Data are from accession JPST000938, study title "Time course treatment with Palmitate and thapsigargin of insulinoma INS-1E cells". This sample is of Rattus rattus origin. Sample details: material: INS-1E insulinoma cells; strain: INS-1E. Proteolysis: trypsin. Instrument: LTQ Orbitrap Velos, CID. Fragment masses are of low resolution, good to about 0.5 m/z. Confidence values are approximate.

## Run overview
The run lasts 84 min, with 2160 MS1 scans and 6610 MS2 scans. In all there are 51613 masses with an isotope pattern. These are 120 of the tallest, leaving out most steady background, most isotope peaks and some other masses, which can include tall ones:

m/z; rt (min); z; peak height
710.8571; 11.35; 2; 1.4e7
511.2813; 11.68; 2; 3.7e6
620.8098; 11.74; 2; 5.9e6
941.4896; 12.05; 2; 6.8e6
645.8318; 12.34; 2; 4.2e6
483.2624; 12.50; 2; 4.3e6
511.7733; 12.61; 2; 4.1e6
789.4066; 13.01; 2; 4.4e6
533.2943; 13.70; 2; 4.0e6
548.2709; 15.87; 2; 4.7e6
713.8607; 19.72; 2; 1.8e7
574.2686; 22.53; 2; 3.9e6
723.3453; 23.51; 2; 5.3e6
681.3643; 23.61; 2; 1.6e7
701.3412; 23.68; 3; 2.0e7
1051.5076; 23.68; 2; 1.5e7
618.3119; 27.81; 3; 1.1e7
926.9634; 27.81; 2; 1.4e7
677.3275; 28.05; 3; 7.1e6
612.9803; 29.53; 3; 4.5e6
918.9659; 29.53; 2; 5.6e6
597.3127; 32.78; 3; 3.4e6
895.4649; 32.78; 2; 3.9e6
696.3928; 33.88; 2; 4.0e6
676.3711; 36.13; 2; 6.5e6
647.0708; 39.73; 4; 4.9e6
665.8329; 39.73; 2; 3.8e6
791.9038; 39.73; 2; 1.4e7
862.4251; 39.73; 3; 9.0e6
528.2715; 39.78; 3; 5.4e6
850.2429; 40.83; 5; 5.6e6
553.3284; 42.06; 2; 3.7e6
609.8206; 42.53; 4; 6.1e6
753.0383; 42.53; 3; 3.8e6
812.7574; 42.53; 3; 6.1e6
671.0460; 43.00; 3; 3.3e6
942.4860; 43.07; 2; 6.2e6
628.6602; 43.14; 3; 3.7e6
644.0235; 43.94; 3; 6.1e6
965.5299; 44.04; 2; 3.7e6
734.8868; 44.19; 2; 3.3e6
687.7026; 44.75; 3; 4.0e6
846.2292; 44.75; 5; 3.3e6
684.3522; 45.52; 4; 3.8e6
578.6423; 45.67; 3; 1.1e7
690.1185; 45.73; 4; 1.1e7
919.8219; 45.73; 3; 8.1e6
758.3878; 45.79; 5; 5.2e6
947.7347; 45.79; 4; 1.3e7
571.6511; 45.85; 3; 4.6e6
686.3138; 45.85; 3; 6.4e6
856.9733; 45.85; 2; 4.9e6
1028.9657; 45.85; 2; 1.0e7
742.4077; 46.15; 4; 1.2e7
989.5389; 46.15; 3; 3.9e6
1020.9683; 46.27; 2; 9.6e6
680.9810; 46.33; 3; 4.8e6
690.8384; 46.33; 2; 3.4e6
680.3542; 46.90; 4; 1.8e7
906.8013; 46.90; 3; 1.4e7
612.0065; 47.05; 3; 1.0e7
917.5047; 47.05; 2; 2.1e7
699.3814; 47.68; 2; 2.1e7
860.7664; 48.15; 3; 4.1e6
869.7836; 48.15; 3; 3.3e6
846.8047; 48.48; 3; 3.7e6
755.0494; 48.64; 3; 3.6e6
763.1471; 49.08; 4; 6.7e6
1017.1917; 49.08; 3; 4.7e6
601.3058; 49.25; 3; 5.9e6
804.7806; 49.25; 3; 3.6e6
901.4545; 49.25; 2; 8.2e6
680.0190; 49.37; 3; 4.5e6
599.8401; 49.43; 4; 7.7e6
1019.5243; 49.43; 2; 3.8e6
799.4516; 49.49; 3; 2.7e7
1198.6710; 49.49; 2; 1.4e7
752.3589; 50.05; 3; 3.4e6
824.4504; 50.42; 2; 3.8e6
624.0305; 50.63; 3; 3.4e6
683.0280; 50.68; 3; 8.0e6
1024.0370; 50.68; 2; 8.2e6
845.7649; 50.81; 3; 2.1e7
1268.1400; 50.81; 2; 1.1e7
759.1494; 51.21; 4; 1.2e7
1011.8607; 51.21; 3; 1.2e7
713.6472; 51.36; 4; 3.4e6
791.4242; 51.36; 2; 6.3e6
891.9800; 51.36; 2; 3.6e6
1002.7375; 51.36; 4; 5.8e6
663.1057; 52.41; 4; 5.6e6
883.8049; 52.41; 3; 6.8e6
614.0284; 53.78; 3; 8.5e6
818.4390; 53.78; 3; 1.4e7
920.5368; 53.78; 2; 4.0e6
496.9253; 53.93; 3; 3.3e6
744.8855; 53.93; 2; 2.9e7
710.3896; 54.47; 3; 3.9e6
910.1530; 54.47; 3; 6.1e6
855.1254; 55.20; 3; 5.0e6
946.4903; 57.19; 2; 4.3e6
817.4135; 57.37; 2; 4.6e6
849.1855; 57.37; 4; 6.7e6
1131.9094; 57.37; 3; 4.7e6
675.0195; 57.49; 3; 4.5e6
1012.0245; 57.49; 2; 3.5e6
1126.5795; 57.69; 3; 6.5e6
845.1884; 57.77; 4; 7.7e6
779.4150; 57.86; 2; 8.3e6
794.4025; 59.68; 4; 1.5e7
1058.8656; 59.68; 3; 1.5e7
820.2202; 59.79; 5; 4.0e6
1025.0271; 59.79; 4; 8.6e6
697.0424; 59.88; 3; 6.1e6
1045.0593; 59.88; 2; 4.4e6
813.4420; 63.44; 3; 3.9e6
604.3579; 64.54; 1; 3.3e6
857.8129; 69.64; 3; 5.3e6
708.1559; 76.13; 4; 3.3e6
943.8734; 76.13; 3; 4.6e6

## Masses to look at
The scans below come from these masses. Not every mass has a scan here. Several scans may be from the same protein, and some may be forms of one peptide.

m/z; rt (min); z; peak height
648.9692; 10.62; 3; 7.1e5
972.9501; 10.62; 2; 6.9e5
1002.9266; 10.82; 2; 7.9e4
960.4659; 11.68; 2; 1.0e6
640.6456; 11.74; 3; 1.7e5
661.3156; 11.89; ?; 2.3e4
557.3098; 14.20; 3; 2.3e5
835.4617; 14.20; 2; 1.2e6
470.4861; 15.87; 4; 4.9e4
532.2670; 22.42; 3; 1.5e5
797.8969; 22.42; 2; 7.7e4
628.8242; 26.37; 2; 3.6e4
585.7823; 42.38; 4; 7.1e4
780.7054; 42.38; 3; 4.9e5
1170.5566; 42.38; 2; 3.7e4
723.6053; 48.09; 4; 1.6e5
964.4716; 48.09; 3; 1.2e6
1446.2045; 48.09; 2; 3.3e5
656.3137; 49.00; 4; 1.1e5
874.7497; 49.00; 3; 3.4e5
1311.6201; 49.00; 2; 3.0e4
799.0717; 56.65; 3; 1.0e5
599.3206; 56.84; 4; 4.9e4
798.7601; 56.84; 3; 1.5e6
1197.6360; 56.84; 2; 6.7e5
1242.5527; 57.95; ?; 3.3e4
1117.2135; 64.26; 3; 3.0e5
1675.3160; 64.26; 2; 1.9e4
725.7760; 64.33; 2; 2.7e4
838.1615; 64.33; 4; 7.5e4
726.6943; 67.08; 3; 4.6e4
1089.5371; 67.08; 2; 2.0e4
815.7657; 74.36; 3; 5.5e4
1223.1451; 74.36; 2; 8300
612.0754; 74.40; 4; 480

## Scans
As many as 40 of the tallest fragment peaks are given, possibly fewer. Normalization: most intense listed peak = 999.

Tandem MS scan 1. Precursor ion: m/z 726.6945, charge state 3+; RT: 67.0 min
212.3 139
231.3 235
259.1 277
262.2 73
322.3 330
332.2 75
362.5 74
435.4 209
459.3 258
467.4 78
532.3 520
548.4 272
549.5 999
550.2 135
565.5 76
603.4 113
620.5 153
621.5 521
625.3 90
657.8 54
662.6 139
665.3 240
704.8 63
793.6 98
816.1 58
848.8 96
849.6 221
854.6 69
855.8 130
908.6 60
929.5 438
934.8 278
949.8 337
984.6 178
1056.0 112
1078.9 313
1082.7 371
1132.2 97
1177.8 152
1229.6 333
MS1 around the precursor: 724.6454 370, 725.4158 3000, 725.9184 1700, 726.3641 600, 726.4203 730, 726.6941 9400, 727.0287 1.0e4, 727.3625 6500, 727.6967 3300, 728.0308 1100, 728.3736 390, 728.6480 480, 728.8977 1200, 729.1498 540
Call: (+304.21)-GM(+15.99)SEEEVFTEVANLFR
Probability correct: 99%
From: SIN3 transcription regulator family member B (Sin3b, A0ABK0LBX2, Rattus norvegicus)
Peak assignments:
322.3	y2
362.5	b1
435.4	y3
549.5	y4
603.4	y5-NH3
620.5	y5
848.8	y7
854.6	b5
949.8	y8
1082.7	b7
1229.6	b8

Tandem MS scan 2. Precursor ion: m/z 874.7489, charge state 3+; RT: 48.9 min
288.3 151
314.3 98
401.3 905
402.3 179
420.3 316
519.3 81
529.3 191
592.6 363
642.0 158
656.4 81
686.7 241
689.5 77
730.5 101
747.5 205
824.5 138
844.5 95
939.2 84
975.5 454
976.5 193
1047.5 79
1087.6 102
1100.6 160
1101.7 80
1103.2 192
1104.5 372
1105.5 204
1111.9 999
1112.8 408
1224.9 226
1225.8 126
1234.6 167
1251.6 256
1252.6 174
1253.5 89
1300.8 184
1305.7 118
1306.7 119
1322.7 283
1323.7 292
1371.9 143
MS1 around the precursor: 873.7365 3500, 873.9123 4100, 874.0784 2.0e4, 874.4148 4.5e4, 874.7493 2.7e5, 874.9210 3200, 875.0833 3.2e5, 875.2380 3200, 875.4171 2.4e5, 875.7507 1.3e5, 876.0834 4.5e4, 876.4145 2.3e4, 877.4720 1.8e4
Call: (+304.21)-DVHEDSITVAFENNW(+31.99)QPER
Probability correct: 90%
From: Fragile X messenger ribonucleoprotein 1 (Fmr1, Q80WE1, Rattus norvegicus)
Peak assignments:
401.3	y3
402.3	y3 M+1
420.3	b1
519.3	b2
529.3	y4
642.0	b9-H2O++
656.4	b3
686.7	b10++
730.5	y5-NH3
747.5	y5
824.5	b12++
975.5	y7
976.5	y7 M+1
1047.5	b15++
1087.6	y8-NH3
1100.6	b7
1101.7	b7 M+1
1104.5	y8
1105.5	y8 M+1
1111.9	b16++
1224.9	b18++
1234.6	y9-NH3
1251.6	y9
1252.6	y9 M+1
1300.8	b9
1322.7	y10
1323.7	y10 M+1
1371.9	b10

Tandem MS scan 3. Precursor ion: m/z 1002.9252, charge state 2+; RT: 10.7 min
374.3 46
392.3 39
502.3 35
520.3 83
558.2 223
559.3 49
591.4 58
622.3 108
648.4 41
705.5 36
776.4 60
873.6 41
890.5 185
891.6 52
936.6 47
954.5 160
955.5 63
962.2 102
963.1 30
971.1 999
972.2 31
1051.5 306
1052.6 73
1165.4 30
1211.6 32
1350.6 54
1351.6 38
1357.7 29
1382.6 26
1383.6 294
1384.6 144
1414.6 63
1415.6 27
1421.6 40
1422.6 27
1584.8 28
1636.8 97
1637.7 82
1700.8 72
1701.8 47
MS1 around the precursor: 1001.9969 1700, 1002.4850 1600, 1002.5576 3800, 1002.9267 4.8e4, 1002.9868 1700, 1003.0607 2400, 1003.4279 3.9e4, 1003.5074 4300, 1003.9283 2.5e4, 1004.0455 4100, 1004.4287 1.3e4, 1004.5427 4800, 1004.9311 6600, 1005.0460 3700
Call: (+304.21)-SQAGGAC(+57.02)DC(+57.02)GDSNVM(+15.99)R
Probability correct: 99%
From: E3 ubiquitin-protein ligase (Ubr3, D4A7F0, Rattus norvegicus)
Peak assignments:
392.3	b1
502.3	b2-H2O
520.3	b2
591.4	b3
622.3	y5
648.4	b4
705.5	b5
936.6	b7
954.5	y8
955.5	y8 M+1
1051.5	b8
1357.7	y12
1383.6	b11
1384.6	b11 M+1
1414.6	y13
1415.6	y13 M+1
1584.8	b13

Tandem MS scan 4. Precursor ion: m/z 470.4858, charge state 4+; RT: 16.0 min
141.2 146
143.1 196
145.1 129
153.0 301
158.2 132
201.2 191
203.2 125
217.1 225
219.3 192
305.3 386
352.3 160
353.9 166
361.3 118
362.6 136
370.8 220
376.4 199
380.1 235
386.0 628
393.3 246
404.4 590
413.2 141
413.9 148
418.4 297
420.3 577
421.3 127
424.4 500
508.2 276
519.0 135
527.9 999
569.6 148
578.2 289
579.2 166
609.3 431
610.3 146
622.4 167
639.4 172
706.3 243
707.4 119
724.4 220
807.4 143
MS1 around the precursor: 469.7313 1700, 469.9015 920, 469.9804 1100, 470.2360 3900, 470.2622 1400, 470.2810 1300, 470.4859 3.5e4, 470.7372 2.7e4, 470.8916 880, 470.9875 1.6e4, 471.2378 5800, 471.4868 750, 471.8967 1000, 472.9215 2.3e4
Call: (+304.21)-DSDK(+304.21)TDTDW(+31.99)R
Probability correct: 85%
Lower-ranked matches: another sequence or form (prob. 15%)
From: Eukaryotic translation initiation factor 4B (Eif4b, Q5RKG9, Rattus norvegicus)
Peak assignments:
158.2	y1-NH3
305.3	y4++
362.6	y5++
393.3	y2
404.4	y6-H2O++
413.2	y6++
420.3	b1
421.3	b1 M+1
508.2	y3
527.9	b4++
569.6	b5-H2O++
609.3	y4
610.3	y4 M+1
622.4	b3
706.3	y5-H2O
707.4	y5-H2O M+1
724.4	y5
807.4	y6-H2O

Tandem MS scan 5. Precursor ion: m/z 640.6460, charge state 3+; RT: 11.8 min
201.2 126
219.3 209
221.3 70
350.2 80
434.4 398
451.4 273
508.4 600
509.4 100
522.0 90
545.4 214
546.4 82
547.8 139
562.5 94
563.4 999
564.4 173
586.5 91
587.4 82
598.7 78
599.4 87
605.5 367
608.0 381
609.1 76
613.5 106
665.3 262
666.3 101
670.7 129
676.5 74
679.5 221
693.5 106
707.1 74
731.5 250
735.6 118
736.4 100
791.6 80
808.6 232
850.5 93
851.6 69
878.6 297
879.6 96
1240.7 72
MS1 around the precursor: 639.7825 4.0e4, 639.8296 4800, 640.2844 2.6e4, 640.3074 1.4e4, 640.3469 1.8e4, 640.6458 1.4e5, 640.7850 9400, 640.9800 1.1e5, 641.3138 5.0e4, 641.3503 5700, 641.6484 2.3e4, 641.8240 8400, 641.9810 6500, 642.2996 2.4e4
Call: (+304.21)-EEPAM(+15.99)SM(+15.99)DANGK(+304.21)
Probability correct: 99%
From: Coatomer subunit beta' (Copb2, O35142, Rattus norvegicus)
Peak assignments:
434.4	b1
451.4	y1
508.4	y2
509.4	y2 M+1
522.0	y7++
545.4	b2-H2O
546.4	b2-H2O M+1
547.8	b7-H2O++
563.4	b2
564.4	b2 M+1
586.5	y8-H2O++
605.5	b8-H2O++ or y3-NH3
676.5	y4-NH3
679.5	y10++
693.5	y4
707.1	b10++
731.5	b4
735.6	b11++
791.6	y5-NH3
808.6	y5
878.6	b5
879.6	b5 M+1

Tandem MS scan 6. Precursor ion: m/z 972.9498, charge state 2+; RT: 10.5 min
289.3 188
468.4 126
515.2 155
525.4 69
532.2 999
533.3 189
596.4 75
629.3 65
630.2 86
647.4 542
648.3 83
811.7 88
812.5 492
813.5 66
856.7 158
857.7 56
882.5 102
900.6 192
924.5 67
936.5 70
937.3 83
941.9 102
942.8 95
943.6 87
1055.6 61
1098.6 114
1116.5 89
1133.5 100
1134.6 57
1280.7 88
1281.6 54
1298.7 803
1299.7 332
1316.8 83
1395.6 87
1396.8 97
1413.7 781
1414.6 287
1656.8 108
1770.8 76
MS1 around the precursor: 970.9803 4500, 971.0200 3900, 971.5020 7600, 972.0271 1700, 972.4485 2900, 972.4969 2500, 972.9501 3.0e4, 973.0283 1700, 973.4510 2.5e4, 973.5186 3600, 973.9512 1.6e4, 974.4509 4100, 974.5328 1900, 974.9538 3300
Call: (+304.21)-YGATDRSQDDGGENR
Probability correct: 99%
From: RNA-binding protein 10 (Rbm10, P70501, Rattus norvegicus)
Peak assignments:
289.3	y2
468.4	b1
515.2	y5-NH3
525.4	b2
532.2	y5
533.3	y5 M+1
596.4	b3
629.3	y6-H2O
630.2	y6-NH3
647.4	y6
648.3	y6 M+1
812.5	b5
813.5	b5 M+1
1055.6	b7
1116.5	y10-NH3
1133.5	y10
1134.6	y10 M+1
1280.7	b9-H2O
1298.7	b9
1299.7	b9 M+1
1395.6	b10-H2O
1396.8	b10-NH3
1413.7	b10
1414.6	b10 M+1
1656.8	b13
1770.8	b14

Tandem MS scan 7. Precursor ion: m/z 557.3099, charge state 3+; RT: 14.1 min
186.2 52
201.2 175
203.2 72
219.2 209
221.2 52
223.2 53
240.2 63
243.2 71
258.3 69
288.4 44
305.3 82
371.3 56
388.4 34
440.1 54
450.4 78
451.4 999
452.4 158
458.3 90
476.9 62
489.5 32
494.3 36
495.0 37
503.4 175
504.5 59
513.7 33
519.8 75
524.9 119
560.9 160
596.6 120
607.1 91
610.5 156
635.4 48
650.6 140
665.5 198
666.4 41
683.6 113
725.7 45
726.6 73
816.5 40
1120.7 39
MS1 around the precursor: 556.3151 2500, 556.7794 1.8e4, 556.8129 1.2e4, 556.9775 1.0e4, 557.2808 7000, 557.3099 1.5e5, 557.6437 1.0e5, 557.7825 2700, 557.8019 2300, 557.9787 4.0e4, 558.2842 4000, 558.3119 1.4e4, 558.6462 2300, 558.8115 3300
Call: (+42.01)-AEQSDK(+304.21)DVK(+304.21)
Probability correct: 99%
From: Cytochrome b5 (Cyb5a, P00173, Rattus norvegicus)
Peak assignments:
243.2	b2
371.3	b3
451.4	y1
452.4	y1 M+1
458.3	b4
503.4	b6++
560.9	b7++
607.1	y5++
610.5	b8++
650.6	y6++
665.5	y3
666.4	y3 M+1
1120.7	b7

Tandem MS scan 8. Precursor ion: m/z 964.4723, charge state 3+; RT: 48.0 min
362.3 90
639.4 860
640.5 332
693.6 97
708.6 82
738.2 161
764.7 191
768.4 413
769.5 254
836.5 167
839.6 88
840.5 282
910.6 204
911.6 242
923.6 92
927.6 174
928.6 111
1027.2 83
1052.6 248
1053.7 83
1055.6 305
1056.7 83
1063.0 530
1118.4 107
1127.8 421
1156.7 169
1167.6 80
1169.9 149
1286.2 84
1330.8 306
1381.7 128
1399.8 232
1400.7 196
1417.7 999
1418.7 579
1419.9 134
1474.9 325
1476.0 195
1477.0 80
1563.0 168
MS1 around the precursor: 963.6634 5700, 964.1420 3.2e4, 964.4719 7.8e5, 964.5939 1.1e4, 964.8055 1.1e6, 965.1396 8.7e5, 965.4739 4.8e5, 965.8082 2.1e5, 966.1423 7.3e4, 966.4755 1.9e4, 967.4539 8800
Call: (+304.21)-ESTAAYQTSSSPPIDAAAAEPYGFR
Probability correct: 99%
From: Microtubule-associated protein 1B (Map1b, P15205, Rattus norvegicus)
Peak assignments:
362.3	y3-NH3
639.4	y5
640.5	y5 M+1
693.6	b4
738.2	y14++
768.4	y6
769.5	y6 M+1
839.6	y7
910.6	y8
911.6	b15-H2O++
927.6	b6
928.6	b6 M+1
1027.2	b18++
1052.6	y10
1053.7	y10 M+1
1055.6	b7
1056.7	b7 M+1
1118.4	b20-H2O++
1156.7	b8
1167.6	y11
1330.8	b10
1399.8	b11-H2O
1417.7	b11
1418.7	b11 M+1
1474.9	y14
1476.0	y14 M+1

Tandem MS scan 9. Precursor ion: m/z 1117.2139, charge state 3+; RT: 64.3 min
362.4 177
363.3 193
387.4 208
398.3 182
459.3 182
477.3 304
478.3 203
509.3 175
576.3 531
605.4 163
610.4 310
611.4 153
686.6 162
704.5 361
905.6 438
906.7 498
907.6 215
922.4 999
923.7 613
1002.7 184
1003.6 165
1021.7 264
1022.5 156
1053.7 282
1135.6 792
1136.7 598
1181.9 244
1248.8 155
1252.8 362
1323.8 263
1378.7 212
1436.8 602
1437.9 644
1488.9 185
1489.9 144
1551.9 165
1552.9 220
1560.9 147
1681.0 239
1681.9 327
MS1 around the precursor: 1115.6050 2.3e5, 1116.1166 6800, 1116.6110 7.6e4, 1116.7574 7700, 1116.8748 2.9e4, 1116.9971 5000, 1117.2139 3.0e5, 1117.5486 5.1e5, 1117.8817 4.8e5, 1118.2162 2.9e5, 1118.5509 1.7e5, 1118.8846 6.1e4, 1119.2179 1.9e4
Call: (+304.21)-GFTPAQFQAALDEYEELNVW(+31.99)QVNTSR
Probability correct: 90%
From: DNA replication licensing factor MCM7 (Mcm7, A6KSS8, Rattus norvegicus)
Peak assignments:
362.4	b1
363.3	y3
459.3	y4-H2O
477.3	y4
509.3	b2
576.3	y5
610.4	b3
611.4	b3 M+1
686.6	y6-H2O
704.5	y6
906.7	b6
907.6	b6 M+1
922.4	y7
1021.7	y8
1022.5	y8 M+1
1053.7	b7
1135.6	y9
1136.7	y9 M+1
1181.9	b8
1248.8	y10
1252.8	b9
1323.8	b10 or b20++
1378.7	b21-H2O++
1436.8	b11
1488.9	y12-H2O
1489.9	y12-H2O M+1
1551.9	b12
1681.0	b13

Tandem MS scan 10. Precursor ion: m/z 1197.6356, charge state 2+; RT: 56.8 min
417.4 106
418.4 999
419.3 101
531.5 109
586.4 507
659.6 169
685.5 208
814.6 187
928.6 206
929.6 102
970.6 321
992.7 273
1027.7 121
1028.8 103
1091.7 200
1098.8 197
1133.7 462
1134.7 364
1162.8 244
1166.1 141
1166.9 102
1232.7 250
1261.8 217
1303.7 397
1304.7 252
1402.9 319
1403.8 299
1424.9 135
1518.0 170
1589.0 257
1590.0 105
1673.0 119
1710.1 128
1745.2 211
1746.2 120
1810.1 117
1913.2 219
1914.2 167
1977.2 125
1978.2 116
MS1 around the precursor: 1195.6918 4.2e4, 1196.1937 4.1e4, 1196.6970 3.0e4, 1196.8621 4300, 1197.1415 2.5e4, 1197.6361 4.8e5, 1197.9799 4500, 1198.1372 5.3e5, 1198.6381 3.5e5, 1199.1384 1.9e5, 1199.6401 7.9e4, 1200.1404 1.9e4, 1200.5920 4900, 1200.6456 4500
Call: (+304.21)-LLQM(+15.99)ADVAVYGVEVPGAEGR
Probability correct: 99%
From: Arachidonate--CoA ligase (Slc27a4, A6JTS4, Rattus norvegicus)
Peak assignments:
418.4	b1
419.3	b1 M+1
531.5	b2
586.4	y6
659.6	b3
685.5	y7
814.6	y8
970.6	y10
992.7	b6
1091.7	b7
1133.7	y11
1134.7	y11 M+1
1162.8	b8
1232.7	y12
1261.8	b9
1303.7	y13
1304.7	y13 M+1
1402.9	y14
1403.8	y14 M+1
1424.9	b10
1518.0	y15
1589.0	y16
1590.0	y16 M+1
1710.1	b13
1977.2	y19
1978.2	y19 M+1

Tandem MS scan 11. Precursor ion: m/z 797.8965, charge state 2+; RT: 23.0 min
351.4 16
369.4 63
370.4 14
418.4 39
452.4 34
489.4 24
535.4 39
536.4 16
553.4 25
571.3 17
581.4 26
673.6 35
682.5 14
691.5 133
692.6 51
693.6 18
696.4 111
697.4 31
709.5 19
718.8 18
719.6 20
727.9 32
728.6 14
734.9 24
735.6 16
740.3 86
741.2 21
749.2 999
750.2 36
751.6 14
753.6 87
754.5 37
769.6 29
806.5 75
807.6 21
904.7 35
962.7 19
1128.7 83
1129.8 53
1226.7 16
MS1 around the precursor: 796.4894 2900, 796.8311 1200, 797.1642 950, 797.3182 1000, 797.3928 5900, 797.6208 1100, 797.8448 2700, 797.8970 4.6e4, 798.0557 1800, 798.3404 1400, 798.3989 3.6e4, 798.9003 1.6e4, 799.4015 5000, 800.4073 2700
Call: (+304.21)-LASDDRPS(+79.97)PPR
Probability correct: 95%
From: RNA-binding protein 10 (Rbm10, P70501, Rattus norvegicus)
Peak assignments:
351.4	y3-H2O
369.4	y3
370.4	y3 M+1
418.4	b1
489.4	b2
535.4	y5-H3PO4
673.6	b4-H2O
691.5	b4 or y6-H3PO4
749.2	prec-H3PO4++
1128.7	b8-H3PO4
1129.8	b8-H3PO4 M+1
1226.7	b8

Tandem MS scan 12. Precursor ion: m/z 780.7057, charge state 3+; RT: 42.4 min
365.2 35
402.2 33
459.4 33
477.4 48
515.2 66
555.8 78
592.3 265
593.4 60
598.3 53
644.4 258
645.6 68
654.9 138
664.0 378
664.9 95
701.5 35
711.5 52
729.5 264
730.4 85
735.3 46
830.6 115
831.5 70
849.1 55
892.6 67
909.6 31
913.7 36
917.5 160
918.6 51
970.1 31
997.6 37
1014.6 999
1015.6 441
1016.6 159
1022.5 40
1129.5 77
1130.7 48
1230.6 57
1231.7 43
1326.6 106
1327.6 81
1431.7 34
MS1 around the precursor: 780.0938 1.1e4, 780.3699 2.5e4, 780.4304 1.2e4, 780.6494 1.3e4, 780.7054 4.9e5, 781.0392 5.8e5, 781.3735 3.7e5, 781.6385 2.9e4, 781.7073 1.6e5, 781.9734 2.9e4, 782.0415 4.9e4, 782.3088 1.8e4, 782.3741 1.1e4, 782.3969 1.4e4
Call: (+304.21)-TADHYW(+31.99)TDPSADELVQR
Probability correct: 90%
From: Small G protein signaling modulator 2 (Sgsm2, A0A0U1RS33, Rattus norvegicus)
Peak assignments:
365.2	b4++
402.2	y3
477.4	b2
515.2	y4
555.8	b6++
592.3	b3
593.4	b3 M+1
644.4	y5
645.6	y5 M+1
654.9	b8-H2O++
664.0	b8++
701.5	a4
711.5	b4-H2O
729.5	b4
730.4	b4 M+1
830.6	y7
831.5	y7 M+1
849.1	b12++
892.6	b5
913.7	b13++
917.5	y8
918.6	y8 M+1
970.1	b14++
997.6	y9-NH3
1014.6	y9
1015.6	y9 M+1
1129.5	y10
1130.7	y10 M+1
1230.6	y11
1231.7	y11 M+1
1326.6	b8
1327.6	b8 M+1
1431.7	y12-NH3

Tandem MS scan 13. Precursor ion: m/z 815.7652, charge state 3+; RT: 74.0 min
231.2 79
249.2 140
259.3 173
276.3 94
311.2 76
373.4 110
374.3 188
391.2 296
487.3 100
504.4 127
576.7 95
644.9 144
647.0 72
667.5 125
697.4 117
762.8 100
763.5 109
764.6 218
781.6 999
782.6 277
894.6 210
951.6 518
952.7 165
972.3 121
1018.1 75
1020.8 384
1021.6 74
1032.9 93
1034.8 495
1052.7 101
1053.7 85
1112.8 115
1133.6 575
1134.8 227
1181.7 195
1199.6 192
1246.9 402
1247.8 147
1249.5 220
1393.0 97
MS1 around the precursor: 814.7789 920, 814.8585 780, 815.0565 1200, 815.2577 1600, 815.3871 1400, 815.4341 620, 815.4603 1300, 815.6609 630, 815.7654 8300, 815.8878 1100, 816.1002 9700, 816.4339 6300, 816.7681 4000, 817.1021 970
Call: (+304.21)-SGLTVEELIM(+15.99)TGINYLDTR
Probability correct: 99%
From: Outer dynein arm-docking complex subunit 4 (Odad4, A6HJ41, Rattus norvegicus)
Peak assignments:
259.3	y2-NH3
276.3	y2
374.3	y3-NH3
391.2	y3
487.3	y4-NH3
504.4	y4
667.5	y5
697.4	b10++
763.5	y6-H2O
764.6	y6-NH3
781.6	y6
782.6	y6 M+1
894.6	y7
951.6	y8
952.7	y8 M+1
1020.8	b7
1021.6	b7 M+1
1052.7	y9
1053.7	y9 M+1
1133.6	b8
1134.8	b8 M+1
1181.7	y10-H2O
1199.6	y10
1246.9	b9
1247.8	b9 M+1

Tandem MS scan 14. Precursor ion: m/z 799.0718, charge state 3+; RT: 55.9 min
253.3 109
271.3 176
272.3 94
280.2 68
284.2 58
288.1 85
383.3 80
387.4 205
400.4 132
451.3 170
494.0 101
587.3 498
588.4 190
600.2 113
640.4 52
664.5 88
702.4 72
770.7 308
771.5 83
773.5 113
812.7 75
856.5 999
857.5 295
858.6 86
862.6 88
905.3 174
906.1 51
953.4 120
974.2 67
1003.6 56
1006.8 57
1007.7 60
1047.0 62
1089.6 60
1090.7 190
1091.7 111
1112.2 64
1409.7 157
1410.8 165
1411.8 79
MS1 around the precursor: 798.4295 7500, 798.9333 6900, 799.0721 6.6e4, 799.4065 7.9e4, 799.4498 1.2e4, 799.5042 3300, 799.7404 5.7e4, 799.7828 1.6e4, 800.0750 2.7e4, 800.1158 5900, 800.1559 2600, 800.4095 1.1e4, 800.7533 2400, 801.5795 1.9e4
Call: (+42.01)-ALRGTVTDFSGFDGRADAEVLR
Probability correct: 99%
From: Annexin A5 (Anxa5, P14668, Rattus norvegicus)
Peak assignments:
271.3	b5++ or y2-NH3
288.1	y2
383.3	b3
387.4	y3
494.0	y9++
587.3	y5
588.4	y5 M+1
640.4	b6
702.4	y6
770.7	y14++
773.5	y7
856.5	b8
857.5	b8 M+1
905.3	b17++
1003.6	b9
1090.7	b10
1091.7	b10 M+1
1409.7	b13
1410.8	b13 M+1

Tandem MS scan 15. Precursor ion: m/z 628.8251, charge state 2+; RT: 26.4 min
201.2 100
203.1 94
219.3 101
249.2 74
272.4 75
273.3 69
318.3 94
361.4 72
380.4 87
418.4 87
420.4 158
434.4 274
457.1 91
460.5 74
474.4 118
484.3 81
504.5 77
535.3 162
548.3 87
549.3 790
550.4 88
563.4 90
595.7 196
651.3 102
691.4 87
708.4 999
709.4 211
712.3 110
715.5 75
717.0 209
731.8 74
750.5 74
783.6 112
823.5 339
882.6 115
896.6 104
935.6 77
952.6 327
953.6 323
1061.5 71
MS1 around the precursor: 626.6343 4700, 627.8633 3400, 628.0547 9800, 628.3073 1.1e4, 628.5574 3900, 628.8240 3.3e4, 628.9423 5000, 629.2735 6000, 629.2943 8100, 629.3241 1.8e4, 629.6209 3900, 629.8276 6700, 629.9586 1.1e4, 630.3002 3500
Call: (+304.21)-EDYALGER
Probability correct: 99%
From: RING-type E3 ubiquitin transferase (Rnf126, A0ABZ3NNE8, Rattus norvegicus)
Peak assignments:
361.4	y3
434.4	b1
474.4	y4
549.3	b2
550.4	b2 M+1
691.4	y6-NH3
708.4	y6
709.4	y6 M+1
712.3	b3
783.6	b4
823.5	y7
896.6	b5
935.6	b6-H2O

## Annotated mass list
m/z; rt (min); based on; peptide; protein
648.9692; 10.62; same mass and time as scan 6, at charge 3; (+304.21)-YGATDRSQDDGGENR; Rbm10
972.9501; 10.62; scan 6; (+304.21)-YGATDRSQDDGGENR; Rbm10
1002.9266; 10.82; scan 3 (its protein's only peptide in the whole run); (+304.21)-SQAGGAC(+57.02)DC(+57.02)GDSNVM(+15.99)R; Ubr3 (rests on one peptide)
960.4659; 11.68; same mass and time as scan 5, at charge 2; (+304.21)-EEPAM(+15.99)SM(+15.99)DANGK(+304.21); Copb2
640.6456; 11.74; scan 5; (+304.21)-EEPAM(+15.99)SM(+15.99)DANGK(+304.21); Copb2
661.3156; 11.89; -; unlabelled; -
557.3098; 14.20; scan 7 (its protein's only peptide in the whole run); (+42.01)-AEQSDK(+304.21)DVK(+304.21); Cyb5a (rests on one peptide)
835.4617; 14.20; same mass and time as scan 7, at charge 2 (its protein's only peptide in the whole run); (+42.01)-AEQSDK(+304.21)DVK(+304.21); Cyb5a (rests on one peptide)
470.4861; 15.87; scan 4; (+304.21)-DSDK(+304.21)TDTDW(+31.99)R; Eif4b
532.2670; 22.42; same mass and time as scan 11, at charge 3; (+304.21)-LASDDRPS(+79.97)PPR; Rbm10
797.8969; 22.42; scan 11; (+304.21)-LASDDRPS(+79.97)PPR; Rbm10
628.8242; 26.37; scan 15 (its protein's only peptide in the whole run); (+304.21)-EDYALGER; Rnf126 (rests on one peptide)
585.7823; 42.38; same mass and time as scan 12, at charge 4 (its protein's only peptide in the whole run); (+304.21)-TADHYW(+31.99)TDPSADELVQR; Sgsm2 (rests on one peptide)
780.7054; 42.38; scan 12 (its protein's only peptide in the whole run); (+304.21)-TADHYW(+31.99)TDPSADELVQR; Sgsm2 (rests on one peptide)
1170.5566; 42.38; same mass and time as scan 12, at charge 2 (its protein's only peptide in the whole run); (+304.21)-TADHYW(+31.99)TDPSADELVQR; Sgsm2 (rests on one peptide)
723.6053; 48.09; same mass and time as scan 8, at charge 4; (+304.21)-ESTAAYQTSSSPPIDAAAAEPYGFR; Map1b
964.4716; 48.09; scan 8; (+304.21)-ESTAAYQTSSSPPIDAAAAEPYGFR; Map1b
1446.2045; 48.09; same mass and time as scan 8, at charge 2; (+304.21)-ESTAAYQTSSSPPIDAAAAEPYGFR; Map1b
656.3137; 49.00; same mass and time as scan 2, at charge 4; (+304.21)-DVHEDSITVAFENNW(+31.99)QPER; Fmr1
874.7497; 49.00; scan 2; (+304.21)-DVHEDSITVAFENNW(+31.99)QPER; Fmr1
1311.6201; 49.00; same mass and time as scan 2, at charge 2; (+304.21)-DVHEDSITVAFENNW(+31.99)QPER; Fmr1
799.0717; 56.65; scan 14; (+42.01)-ALRGTVTDFSGFDGRADAEVLR; Anxa5
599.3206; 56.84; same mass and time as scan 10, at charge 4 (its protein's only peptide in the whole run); (+304.21)-LLQM(+15.99)ADVAVYGVEVPGAEGR; Slc27a4 (rests on one peptide)
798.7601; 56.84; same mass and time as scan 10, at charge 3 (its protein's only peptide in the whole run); (+304.21)-LLQM(+15.99)ADVAVYGVEVPGAEGR; Slc27a4 (rests on one peptide)
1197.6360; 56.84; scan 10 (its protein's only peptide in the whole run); (+304.21)-LLQM(+15.99)ADVAVYGVEVPGAEGR; Slc27a4 (rests on one peptide)
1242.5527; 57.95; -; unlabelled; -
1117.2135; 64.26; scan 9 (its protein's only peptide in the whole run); (+304.21)-GFTPAQFQAALDEYEELNVW(+31.99)QVNTSR; Mcm7 (rests on one peptide)
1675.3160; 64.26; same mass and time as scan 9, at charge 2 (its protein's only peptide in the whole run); (+304.21)-GFTPAQFQAALDEYEELNVW(+31.99)QVNTSR; Mcm7 (rests on one peptide)
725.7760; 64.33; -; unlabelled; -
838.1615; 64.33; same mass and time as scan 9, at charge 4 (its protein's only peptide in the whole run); (+304.21)-GFTPAQFQAALDEYEELNVW(+31.99)QVNTSR; Mcm7 (rests on one peptide)
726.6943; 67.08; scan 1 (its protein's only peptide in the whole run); (+304.21)-GM(+15.99)SEEEVFTEVANLFR; Sin3b (rests on one peptide)
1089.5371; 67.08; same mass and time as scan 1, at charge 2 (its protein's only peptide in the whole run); (+304.21)-GM(+15.99)SEEEVFTEVANLFR; Sin3b (rests on one peptide)
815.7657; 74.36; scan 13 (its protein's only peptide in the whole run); (+304.21)-SGLTVEELIM(+15.99)TGINYLDTR; Odad4 (rests on one peptide)
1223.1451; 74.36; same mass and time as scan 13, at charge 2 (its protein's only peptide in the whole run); (+304.21)-SGLTVEELIM(+15.99)TGINYLDTR; Odad4 (rests on one peptide)
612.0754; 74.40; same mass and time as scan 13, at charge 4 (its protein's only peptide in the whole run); (+304.21)-SGLTVEELIM(+15.99)TGINYLDTR; Odad4 (rests on one peptide)

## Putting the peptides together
- Scans 6 and 11: 2 peptides of RNA-binding protein 10 (Rbm10, P70501, Rattus norvegicus). These scans cover residues 16-30 and 638-648 of its 852 residues.